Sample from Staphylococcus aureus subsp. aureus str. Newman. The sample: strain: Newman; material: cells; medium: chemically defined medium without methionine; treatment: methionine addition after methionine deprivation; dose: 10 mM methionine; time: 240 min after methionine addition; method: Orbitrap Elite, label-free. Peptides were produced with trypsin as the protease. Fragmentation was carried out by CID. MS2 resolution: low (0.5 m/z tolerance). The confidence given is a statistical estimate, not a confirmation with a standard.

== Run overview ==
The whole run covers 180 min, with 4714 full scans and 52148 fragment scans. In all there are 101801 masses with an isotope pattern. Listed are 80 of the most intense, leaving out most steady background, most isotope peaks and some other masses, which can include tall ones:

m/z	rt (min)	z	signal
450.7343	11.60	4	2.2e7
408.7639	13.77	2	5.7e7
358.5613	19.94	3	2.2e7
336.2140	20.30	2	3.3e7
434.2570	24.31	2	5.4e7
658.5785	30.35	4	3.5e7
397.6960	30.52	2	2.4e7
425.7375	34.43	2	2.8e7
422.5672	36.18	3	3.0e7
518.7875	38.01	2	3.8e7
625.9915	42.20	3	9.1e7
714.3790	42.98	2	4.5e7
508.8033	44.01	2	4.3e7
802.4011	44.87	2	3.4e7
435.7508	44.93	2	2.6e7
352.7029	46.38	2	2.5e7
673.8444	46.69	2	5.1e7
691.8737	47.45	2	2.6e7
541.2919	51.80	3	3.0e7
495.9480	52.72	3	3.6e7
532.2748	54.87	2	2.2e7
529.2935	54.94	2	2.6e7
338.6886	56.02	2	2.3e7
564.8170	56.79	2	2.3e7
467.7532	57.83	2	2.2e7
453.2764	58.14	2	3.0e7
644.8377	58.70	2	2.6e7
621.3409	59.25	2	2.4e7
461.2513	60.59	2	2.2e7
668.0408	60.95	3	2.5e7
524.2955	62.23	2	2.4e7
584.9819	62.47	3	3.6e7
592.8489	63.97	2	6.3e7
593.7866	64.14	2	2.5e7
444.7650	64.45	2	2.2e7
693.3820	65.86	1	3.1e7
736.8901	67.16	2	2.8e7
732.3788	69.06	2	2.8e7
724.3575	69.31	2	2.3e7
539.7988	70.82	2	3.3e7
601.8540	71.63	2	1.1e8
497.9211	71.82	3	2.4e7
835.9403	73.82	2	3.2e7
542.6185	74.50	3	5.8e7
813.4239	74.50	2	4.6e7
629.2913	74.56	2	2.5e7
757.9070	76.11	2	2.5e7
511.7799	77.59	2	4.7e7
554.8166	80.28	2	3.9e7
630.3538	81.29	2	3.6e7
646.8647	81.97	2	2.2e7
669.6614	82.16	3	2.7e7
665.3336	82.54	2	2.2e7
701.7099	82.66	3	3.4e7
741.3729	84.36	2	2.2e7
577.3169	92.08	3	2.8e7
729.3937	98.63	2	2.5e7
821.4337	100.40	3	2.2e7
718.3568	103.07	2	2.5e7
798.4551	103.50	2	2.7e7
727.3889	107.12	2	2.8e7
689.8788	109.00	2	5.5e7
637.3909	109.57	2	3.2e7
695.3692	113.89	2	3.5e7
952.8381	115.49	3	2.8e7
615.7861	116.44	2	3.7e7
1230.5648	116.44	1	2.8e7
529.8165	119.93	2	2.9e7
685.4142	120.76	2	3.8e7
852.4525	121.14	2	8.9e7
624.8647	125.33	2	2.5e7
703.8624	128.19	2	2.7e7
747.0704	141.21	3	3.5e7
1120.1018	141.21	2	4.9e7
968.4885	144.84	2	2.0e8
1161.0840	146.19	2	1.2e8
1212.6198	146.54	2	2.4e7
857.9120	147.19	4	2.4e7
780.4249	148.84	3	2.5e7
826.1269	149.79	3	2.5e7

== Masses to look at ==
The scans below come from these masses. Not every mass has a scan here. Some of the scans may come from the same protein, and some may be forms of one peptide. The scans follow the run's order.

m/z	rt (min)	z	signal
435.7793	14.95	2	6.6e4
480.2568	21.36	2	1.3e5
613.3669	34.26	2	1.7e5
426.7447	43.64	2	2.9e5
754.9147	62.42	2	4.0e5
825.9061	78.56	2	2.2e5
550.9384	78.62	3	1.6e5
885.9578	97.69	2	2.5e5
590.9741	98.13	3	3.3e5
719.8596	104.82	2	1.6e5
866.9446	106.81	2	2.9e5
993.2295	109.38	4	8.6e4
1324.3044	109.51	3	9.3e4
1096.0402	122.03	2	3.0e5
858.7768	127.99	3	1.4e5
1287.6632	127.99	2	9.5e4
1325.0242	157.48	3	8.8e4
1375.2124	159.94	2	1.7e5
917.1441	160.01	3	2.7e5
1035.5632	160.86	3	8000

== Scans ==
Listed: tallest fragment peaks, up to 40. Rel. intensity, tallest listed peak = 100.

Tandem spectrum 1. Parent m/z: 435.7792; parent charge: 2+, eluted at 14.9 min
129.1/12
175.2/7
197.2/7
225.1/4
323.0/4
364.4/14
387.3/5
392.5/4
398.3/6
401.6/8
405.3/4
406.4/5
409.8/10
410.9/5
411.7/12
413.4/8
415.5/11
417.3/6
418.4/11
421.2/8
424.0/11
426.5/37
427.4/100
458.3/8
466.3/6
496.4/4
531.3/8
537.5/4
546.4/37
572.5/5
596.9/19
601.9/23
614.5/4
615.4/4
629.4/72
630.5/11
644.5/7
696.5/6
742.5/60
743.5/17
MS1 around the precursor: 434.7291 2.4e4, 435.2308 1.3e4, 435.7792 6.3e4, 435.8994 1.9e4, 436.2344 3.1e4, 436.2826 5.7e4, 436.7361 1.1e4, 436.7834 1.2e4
Ion assignments: 629.4 is y6 | 742.5 is y7 | 426.5 is precursor-18^2 | 743.5 is y7 isotope | 630.5 is y6 isotope | 413.4 is b4 | 458.3 is y4 | 175.2 is y1 | 466.3 is b5-18 | 696.5 is b7 | 387.3 is y3 | 572.5 is y5 | 225.1 is b2-17
Putative peptide: KLGNAVLR
Estimated confidence: secure
Source protein: Ribonuclease P protein component (rnpA, P0A0H5)

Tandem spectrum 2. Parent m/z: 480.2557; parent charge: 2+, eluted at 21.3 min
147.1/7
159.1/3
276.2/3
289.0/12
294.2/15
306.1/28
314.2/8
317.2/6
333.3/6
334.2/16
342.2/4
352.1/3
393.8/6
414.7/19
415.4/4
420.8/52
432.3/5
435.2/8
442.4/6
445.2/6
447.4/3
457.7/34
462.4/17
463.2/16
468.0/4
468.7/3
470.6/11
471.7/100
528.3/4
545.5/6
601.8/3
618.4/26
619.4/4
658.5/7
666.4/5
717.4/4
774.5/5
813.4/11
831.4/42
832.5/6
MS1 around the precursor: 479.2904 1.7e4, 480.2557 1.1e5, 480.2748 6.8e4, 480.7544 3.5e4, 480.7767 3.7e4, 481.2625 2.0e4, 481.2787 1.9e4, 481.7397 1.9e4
Ion assignments: 471.7 is precursor-18^2 | 831.4 is y7 | 294.2 is y2 | 813.4 is b7 | 147.1 is y1 | 832.5 is y7 isotope | 666.4 is b6 | 774.5 is y6 | 276.2 is y2-18
Putative peptide: KGSMVYFK
Estimated confidence: favoured
Source protein: Sortase A, peptide LPXTG peptidoglycan transferase (srtA, A0A0H3KAK1), if the peptide is right

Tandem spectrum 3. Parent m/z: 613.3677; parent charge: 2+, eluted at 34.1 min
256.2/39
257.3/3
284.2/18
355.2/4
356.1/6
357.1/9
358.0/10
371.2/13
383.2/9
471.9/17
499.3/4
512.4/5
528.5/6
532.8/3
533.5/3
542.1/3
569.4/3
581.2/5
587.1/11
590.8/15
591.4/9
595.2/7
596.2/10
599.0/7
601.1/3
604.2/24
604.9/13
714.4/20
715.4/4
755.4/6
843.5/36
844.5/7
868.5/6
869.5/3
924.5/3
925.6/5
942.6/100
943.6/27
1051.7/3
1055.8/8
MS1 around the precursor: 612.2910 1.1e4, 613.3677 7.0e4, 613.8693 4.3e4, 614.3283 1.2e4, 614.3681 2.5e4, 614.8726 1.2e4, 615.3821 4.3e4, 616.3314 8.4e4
Ion assignments: 942.6 is y8 | 256.2 is a2 or y2-18 | 843.5 is y7 | 943.6 is y8 isotope | 604.2 is precursor-18^2 | 714.4 is y6 | 284.2 is b2 | 471.9 is y8^2 | 371.2 is y3 | 358.0 is y6^2 | 383.2 is b3 | 844.5 is y7 isotope | 528.5 is y9^2 | 925.6 is y8-17 | 512.4 is b4 | 715.4 is y6 isotope | 499.3 is y4 | 355.2 is a3 | 1051.7 is b9
Putative peptide: (cam)-IIVETNKPVR
Estimated confidence: favoured
Source protein: Ribitol-5-phosphate cytidylyltransferase 1 (tarI1, Q99WW8), if the peptide is right

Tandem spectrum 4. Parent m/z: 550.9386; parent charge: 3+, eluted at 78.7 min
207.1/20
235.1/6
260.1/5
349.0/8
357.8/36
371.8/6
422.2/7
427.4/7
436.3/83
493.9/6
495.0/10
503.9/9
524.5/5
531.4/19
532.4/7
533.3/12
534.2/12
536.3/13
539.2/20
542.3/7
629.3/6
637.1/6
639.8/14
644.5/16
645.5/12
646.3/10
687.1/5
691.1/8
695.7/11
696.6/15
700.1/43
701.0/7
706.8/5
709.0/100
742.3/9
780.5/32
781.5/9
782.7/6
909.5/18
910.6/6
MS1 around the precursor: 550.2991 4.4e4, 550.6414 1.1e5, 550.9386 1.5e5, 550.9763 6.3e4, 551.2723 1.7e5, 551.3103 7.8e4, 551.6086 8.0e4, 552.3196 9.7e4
Ion assignments: 709.0 is y11^2 | 436.3 is b7^2 | 700.1 is y11-18^2 | 780.5 is y6 | 207.1 is a2 | 909.5 is y7 | 644.5 is y10^2 | 696.6 is b11^2 | 639.8 is b10^2 | 536.3 is y4 | 742.3 is b6 | 781.5 is y6 isotope | 910.6 is y7 isotope | 235.1 is b2 | 371.8 is b6^2 | 629.3 is b5 | 493.9 is b8^2 | 260.1 is y2
Putative peptide: SFEHQIEDEYLLK
Estimated confidence: secure
Source protein: Deoxynucleoside kinase (NWMN_0519, A0A0H3KB53)

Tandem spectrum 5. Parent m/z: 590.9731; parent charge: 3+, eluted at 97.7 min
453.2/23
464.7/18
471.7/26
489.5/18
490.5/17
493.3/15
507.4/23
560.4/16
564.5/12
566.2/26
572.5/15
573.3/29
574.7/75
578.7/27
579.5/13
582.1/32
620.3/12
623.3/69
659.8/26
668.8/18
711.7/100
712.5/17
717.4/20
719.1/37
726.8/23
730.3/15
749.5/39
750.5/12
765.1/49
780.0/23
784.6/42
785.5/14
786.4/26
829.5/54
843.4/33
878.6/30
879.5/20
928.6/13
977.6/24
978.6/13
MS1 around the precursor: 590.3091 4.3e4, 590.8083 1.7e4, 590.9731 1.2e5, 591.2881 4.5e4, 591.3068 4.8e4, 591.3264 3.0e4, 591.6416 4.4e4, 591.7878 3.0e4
Ion assignments: 574.7 is b10^2 | 623.3 is y5 | 829.5 is b7 | 843.4 is y7 | 471.7 is y8^2 | 786.4 is y6 | 659.8 is b12^2 or y11^2 | 453.2 is y3 | 493.3 is b9^2 | 730.3 is b6 | 928.6 is b8
Putative peptide: KIPDEFVVGYGLDYR
Estimated confidence: secure
Source protein: Hypoxanthine-guanine phosphoribosyltransferase (hpt, P65827)

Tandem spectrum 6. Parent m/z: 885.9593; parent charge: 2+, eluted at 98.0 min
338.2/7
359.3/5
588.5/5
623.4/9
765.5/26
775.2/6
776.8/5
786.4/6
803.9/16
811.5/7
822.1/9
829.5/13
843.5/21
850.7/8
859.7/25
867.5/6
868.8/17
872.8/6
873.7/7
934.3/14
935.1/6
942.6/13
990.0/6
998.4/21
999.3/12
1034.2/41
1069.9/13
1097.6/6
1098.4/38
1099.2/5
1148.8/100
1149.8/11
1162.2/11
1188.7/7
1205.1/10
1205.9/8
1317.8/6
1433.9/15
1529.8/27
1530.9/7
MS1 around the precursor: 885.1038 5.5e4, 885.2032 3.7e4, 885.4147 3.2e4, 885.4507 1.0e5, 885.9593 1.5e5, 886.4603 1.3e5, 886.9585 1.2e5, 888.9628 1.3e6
The same neutral mass as scan 5, at another charge and at about the same time. Recurring here: scan 5's b7, y5, y6 and y7.
Ion assignments: 1148.8 is b10 | 1529.8 is y13 | 765.5 is y13^2 | 843.5 is y7 | 1433.9 is b13 | 829.5 is b7 | 942.6 is y8 | 1149.8 is b10 isotope | 822.1 is y14^2 | 623.4 is y5 | 338.2 is y2 | 1530.9 is y13 isotope | 811.5 is b7-18 | 1317.8 is y11 | 786.4 is y6
Putative peptide: KIPDEFVVGYGLDYR
Estimated confidence: secure
Source protein: Hypoxanthine-guanine phosphoribosyltransferase (hpt, P65827)

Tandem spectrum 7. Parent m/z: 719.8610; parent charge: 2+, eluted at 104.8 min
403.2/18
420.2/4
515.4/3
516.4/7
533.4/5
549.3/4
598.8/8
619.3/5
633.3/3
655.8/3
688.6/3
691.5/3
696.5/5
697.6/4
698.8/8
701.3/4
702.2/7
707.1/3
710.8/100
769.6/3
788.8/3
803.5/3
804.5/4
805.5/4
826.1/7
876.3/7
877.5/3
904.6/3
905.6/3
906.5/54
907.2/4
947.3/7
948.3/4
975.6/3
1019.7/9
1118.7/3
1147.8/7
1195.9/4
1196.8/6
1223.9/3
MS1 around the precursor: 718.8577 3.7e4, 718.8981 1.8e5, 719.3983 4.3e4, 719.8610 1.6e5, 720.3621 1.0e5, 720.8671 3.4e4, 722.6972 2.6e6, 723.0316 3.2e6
Ion assignments: 710.8 is precursor-18^2 | 906.5 is y8 | 403.2 is b3-17 | 1019.7 is y9 | 1147.8 is y10 | 516.4 is b4-17 | 533.4 is b4 | 696.5 is y6 | 549.3 is y5 | 420.2 is b3 | 515.4 is b4-18 | 1118.7 is b9-18
Putative peptide: QYQLPLFMDGAR
Estimated confidence: secure
Source protein: Aromatic amino acid beta-eliminating lyase (NWMN_1228, A0A0H3K8H1)

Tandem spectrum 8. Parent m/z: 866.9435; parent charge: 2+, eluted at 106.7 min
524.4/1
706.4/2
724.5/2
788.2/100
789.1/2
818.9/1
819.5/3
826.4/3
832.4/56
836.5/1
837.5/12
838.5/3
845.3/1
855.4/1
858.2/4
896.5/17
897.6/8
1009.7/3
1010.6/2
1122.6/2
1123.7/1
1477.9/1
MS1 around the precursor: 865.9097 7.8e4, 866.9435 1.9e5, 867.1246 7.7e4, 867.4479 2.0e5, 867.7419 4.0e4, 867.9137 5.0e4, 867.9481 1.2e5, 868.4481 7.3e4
Ion assignments: 788.2 is y13^2 | 896.5 is y7 | 837.5 is b8 | 897.6 is y7 isotope | 858.2 is precursor-18^2 | 838.5 is b8 isotope | 819.5 is b8-18 | 1009.7 is y8 | 724.5 is b7 | 1010.6 is y8 isotope | 706.4 is b7-18 | 524.4 is y4
Putative peptide: SAPPEELIPQFDYVK
Estimated confidence: probable
Source protein: 5'-3' exonuclease (NWMN_1350, A0A0H3K8J5)

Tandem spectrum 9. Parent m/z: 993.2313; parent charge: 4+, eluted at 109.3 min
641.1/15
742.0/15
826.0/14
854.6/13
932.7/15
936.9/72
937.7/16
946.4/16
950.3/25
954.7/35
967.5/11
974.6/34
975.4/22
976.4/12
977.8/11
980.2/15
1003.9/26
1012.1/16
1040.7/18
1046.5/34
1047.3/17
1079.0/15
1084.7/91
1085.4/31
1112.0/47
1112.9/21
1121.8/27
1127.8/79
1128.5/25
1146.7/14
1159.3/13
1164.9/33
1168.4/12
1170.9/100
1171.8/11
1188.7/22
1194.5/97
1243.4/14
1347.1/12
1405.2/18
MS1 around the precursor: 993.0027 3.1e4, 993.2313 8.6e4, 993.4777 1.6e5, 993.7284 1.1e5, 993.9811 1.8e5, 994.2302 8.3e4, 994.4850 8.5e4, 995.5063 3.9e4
Ion assignments: 1084.7 is y28^3 | 936.9 is y24^3 | 1112.0 is y19^2 | 974.6 is y25^3 or b18^2 | 1046.5 is y27^3 | 946.4 is b9-17 | 641.1 is y10^2 | 1159.3 is y20-18^2 | 1168.4 is y20^2 | 1347.1 is y23^2
Putative peptide: GVSFAEENESLDDQNISIAGHTFIDRPNYQFTNLK
Estimated confidence: probable
Source protein: Sortase A, peptide LPXTG peptidoglycan transferase (srtA, A0A0H3KAK1)

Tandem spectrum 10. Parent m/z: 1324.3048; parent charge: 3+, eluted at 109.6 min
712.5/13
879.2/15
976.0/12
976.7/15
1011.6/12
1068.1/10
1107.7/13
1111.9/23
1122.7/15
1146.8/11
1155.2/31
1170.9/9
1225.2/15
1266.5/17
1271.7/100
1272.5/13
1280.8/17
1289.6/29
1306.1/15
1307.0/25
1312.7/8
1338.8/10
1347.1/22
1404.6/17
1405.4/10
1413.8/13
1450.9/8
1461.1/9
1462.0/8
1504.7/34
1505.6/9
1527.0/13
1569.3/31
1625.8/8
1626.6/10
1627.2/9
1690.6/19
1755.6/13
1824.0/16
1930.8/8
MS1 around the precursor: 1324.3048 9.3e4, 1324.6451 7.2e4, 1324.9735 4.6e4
Ion assignments: 1504.7 is y26^2 | 1569.3 is y27^2 | 1289.6 is y22^2 | 1111.9 is y19^2 | 1347.1 is y23^2 | 1280.8 is y10 | 1404.6 is y24^2 | 879.2 is y14^2 | 1225.2 is y21^2 | 712.5 is y18^3 | 1755.6 is y30^2 | 1626.6 is y28^2 | 1068.1 is y18^2 | 1461.1 is y25^2 | 1170.9 is y30^3
Putative peptide: GVSFAEENESLDDQ(deam)NISIAGHTFIDRPNYQFTNLK
Estimated confidence: uncertain
Alternative assignments: GVSFAEENESLDDQN(deam)ISIAGHTFIDRPNYQFTNLK, outside chance; GVSFAEENESLDDQNISIAGHTFIDRPNYQFTNLK isolated at M+1, outside chance
Source protein: Sortase A, peptide LPXTG peptidoglycan transferase (srtA, A0A0H3KAK1), if the peptide is right

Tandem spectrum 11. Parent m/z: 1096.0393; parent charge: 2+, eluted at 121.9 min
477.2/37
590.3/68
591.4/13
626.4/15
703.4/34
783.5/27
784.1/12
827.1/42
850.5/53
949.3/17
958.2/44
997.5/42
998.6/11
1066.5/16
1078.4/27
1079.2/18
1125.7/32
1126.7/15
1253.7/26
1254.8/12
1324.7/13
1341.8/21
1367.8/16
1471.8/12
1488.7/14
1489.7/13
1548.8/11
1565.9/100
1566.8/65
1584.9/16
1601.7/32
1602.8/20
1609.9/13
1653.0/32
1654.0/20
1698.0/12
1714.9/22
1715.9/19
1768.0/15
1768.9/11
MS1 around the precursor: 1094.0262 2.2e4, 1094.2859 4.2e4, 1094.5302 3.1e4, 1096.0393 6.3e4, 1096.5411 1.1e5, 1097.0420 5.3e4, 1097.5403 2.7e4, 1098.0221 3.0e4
Ion assignments: 1565.9 is y13 | 590.3 is y5 | 1566.8 is y13 isotope | 850.5 is y7 | 958.2 is y16^2 | 827.1 is y14^2 | 997.5 is y8 | 477.2 is y4 | 703.4 is y6 | 1601.7 is b13 | 1125.7 is y9 | 1653.0 is y14 | 783.5 is y13^2 | 1253.7 is y10 | 1714.9 is b14 | 1341.8 is b11 | 1654.0 is y14 isotope | 1602.8 is b13 isotope | 1715.9 is b14 isotope | 1367.8 is y11 | 1066.5 is b9 | 1768.0 is y15 | 626.4 is b5 | 1126.7 is y9 isotope | 1488.7 is b12 | 1489.7 is b12 isotope | 1324.7 is b11-17 | 591.4 is y5 isotope | 1254.8 is y10 isotope | 1471.8 is b12-17 | 1548.8 is y13-17 | 998.6 is y8 isotope | 1768.9 is y15 isotope
Putative peptide: LYFDSPTNQQFFILSNEK
Estimated confidence: secure
Source protein: Aromatic amino acid beta-eliminating lyase (NWMN_1228, A0A0H3K8H1)

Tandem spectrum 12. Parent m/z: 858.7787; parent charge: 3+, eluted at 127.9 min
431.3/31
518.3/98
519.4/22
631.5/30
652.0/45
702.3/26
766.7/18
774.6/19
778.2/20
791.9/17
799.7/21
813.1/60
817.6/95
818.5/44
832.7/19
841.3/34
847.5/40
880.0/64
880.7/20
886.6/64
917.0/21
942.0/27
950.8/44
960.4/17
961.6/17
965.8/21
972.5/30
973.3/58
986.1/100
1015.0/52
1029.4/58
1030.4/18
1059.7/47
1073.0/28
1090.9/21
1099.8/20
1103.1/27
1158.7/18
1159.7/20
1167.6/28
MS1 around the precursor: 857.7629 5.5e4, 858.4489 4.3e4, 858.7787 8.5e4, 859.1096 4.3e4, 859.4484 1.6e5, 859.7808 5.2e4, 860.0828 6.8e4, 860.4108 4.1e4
Ion assignments: 518.3 is y5 | 817.6 is y8 | 1029.4 is b18^2 | 652.0 is b11^2 | 818.5 is y8 isotope | 431.3 is y4 | 631.5 is y6 | 972.5 is b17^2 | 1073.0 is b19^2 | 702.3 is y7 | 519.4 is y5 isotope | 774.6 is b6 | 960.4 is b8
Putative peptide: LIQQYQSVENVVENIDALSAGQR
Estimated confidence: probable
Source protein: 5'-3' exonuclease (NWMN_1350, A0A0H3K8J5)

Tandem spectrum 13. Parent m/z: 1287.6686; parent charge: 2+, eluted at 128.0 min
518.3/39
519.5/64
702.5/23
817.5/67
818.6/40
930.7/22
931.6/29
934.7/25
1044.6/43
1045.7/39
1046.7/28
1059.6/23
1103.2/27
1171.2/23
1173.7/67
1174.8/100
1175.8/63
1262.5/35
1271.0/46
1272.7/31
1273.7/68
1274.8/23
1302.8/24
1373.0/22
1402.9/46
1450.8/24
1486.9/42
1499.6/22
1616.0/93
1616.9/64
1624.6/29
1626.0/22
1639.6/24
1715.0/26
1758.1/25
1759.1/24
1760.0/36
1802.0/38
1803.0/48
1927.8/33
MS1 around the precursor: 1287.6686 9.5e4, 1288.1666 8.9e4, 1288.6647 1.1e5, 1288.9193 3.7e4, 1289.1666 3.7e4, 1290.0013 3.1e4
Same neutral mass as scan 12, in a different charge state and at about the same time. Shared peaks include that scan's y5, y7 and y8.
Ion assignments: 1174.8 is y21^2 | 1173.7 is y11 | 817.5 is y8 | 1044.6 is y10 | 818.6 is y8 isotope | 518.3 is y5 | 1272.7 is y12 | 1758.1 is b15 | 1759.1 is b15 isotope | 1302.8 is b11 | 702.5 is y7 | 930.7 is y9
Putative peptide: LIQQYQSVENVVENIDALSAGQR
Estimated confidence: probable
Source protein: 5'-3' exonuclease (NWMN_1350, A0A0H3K8J5)

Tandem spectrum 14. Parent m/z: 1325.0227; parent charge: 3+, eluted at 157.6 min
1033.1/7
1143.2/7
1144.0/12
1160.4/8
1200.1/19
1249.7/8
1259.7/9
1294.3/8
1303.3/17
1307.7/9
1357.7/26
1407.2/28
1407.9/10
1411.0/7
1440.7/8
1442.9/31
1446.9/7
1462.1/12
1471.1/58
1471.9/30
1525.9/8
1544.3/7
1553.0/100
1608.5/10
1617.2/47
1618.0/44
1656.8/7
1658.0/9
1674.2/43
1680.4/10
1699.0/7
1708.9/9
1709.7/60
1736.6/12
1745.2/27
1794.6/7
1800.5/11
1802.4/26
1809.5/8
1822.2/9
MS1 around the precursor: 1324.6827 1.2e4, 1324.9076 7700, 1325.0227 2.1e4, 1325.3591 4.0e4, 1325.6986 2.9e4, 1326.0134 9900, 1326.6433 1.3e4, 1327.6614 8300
Ion assignments: 1553.0 is y29^2 | 1709.7 is y32^2 or b32^2 | 1471.1 is y28^2 | 1617.2 is y30^2 | 1674.2 is y31^2 | 1442.9 is y27^2 | 1407.2 is y26^2 | 1745.2 is y33^2 or b33^2 | 1802.4 is b34^2 | 1200.1 is y22^2 | 1144.0 is y21^2 | 1608.5 is y30-18^2 | 1259.7 is b12 | 1658.0 is y15 | 1160.4 is b11 | 1440.7 is y13-17
Putative peptide: ENIQAALEYGAVDTVIDAIDTIVTSKDDQTIDAIPVR
Estimated confidence: probable
Source protein: Ribitol-5-phosphate cytidylyltransferase 1 (tarI1, Q99WW8) (or a close relative)

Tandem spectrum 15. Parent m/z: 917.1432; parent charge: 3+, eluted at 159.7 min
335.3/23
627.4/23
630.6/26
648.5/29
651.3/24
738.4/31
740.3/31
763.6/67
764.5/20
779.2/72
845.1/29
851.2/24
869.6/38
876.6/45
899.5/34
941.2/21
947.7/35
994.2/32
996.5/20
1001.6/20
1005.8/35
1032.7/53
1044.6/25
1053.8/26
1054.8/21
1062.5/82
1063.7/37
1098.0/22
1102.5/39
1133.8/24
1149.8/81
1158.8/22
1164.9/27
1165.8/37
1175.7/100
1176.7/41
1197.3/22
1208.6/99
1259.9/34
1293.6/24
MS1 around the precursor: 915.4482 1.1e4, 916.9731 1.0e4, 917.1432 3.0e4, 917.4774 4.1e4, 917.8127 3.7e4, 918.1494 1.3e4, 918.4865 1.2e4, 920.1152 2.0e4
Relative to scan 14, the neutral mass is about 1223.64 Da lighter. Shared peaks include that scan's b12. Moved by the same mass, divided by the ion's charge: that scan's y29^2 to 941.2 (y18^2 here), y30^2 to 1005.8 (y19^2 here).
Ion assignments: 1175.7 is y11 | 1208.6 is b23^2 | 1062.5 is y10 or y20^2 | 1149.8 is b22-18^2 | 779.2 is b15-18^2 | 763.6 is y7 | 1032.7 is b9 | 876.6 is y8 | 1176.7 is y11 isotope | 1102.5 is b21^2 | 869.6 is b8 | 1005.8 is y19^2 | 947.7 is y9 | 1259.9 is b12 | 994.2 is b19^2 | 738.4 is b14^2 | 740.3 is b7 | 648.5 is y6 | 630.6 is y6-18 or b12^2 | 1044.6 is y10-18 | 335.3 is y3 | 627.4 is b6 | 1158.8 is b22^2 | 1197.3 is y23^2 | 1098.0 is y21^2 | 941.2 is y18^2 | 764.5 is y7 isotope | 996.5 is y19-18^2
Putative peptide: ENIQAALEYGAVDTVIDAIDTIVTSK
Estimated confidence: secure
Source protein: Ribitol-5-phosphate cytidylyltransferase 1 (tarI1, Q99WW8)

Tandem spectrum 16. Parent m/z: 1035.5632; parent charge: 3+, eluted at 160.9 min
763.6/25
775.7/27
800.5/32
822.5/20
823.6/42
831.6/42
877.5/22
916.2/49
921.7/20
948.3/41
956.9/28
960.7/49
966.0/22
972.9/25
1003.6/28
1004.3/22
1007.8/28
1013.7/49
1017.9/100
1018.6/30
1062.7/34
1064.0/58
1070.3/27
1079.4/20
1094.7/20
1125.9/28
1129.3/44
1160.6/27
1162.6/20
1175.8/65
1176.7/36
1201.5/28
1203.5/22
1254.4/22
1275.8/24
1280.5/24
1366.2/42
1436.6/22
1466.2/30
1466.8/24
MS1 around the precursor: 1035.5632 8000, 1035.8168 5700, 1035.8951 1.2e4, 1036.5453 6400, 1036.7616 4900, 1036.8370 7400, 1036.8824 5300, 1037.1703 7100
Ion assignments: 1175.8 is y11 | 1176.7 is y11 isotope | 1062.7 is y10 | 1070.3 is b20-18^2 | 763.6 is y7 | 1094.7 is b10 | 1079.4 is b20^2
Putative peptide: IIKENIQAALEYGAVDTVIDAIDTIVTSK isolated at M+1
Estimated confidence: outside chance
Alternative assignments: IIKEN(deam)IQAALEYGAVDTVIDAIDTIVTSK, outside chance
Source protein: Ribitol-5-phosphate cytidylyltransferase 1 (tarI1, Q99WW8), if the peptide is right

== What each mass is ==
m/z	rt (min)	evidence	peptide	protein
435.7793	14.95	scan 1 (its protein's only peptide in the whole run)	KLGNAVLR	rnpA (rests on one peptide)
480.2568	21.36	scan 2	KGSMVYFK (uncertain)	srtA, if the peptide is right
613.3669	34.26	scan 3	(cam)-IIVETNKPVR (uncertain)	tarI1, if the peptide is right
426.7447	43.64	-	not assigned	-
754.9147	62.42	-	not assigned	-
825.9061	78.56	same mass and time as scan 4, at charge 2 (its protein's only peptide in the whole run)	SFEHQIEDEYLLK	Deoxynucleoside kinase (A0A0H3KB53) (rests on one peptide)
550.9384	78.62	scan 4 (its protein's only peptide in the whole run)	SFEHQIEDEYLLK	Deoxynucleoside kinase (A0A0H3KB53) (rests on one peptide)
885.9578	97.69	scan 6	KIPDEFVVGYGLDYR	hpt
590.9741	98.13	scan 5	KIPDEFVVGYGLDYR	hpt
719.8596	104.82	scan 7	QYQLPLFMDGAR	Aromatic amino acid beta-eliminating lyase (A0A0H3K8H1)
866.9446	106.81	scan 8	SAPPEELIPQFDYVK	5'-3' exonuclease (A0A0H3K8J5)
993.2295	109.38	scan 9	GVSFAEENESLDDQNISIAGHTFIDRPNYQFTNLK	srtA
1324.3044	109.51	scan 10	GVSFAEENESLDDQ(deam)NISIAGHTFIDRPNYQFTNLK (only a guess)	srtA, if the peptide is right
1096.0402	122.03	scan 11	LYFDSPTNQQFFILSNEK	Aromatic amino acid beta-eliminating lyase (A0A0H3K8H1)
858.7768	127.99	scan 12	LIQQYQSVENVVENIDALSAGQR	5'-3' exonuclease (A0A0H3K8J5)
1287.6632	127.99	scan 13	LIQQYQSVENVVENIDALSAGQR	5'-3' exonuclease (A0A0H3K8J5)
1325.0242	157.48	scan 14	ENIQAALEYGAVDTVIDAIDTIVTSKDDQTIDAIPVR	tarI1 (or a close relative)
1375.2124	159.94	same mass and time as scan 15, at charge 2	ENIQAALEYGAVDTVIDAIDTIVTSK	tarI1
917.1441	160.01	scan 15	ENIQAALEYGAVDTVIDAIDTIVTSK	tarI1
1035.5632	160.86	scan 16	IIKENIQAALEYGAVDTVIDAIDTIVTSK isolated at M+1 (only a guess)	tarI1, if the peptide is right

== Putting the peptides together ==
- Scans 7 and 11: 2 peptides of Aromatic amino acid beta-eliminating lyase (NWMN_1228, A0A0H3K8H1). These scans cover residues 175-186 and 291-308 of its 351 residues.
- Scans 8, 12 and 13: 2 peptides of 5'-3' exonuclease (NWMN_1350, A0A0H3K8J5). These scans cover residues 82-96 and 207-229 of its 292 residues.
- Scans 14 and 15: 2 peptides of Ribitol-5-phosphate cytidylyltransferase 1 (tarI1, Q99WW8). These scans cover residues 124-160 of its 238 residues. 1 of the peptides could also come from a close relative. Scans 3 and 16 may belong here too.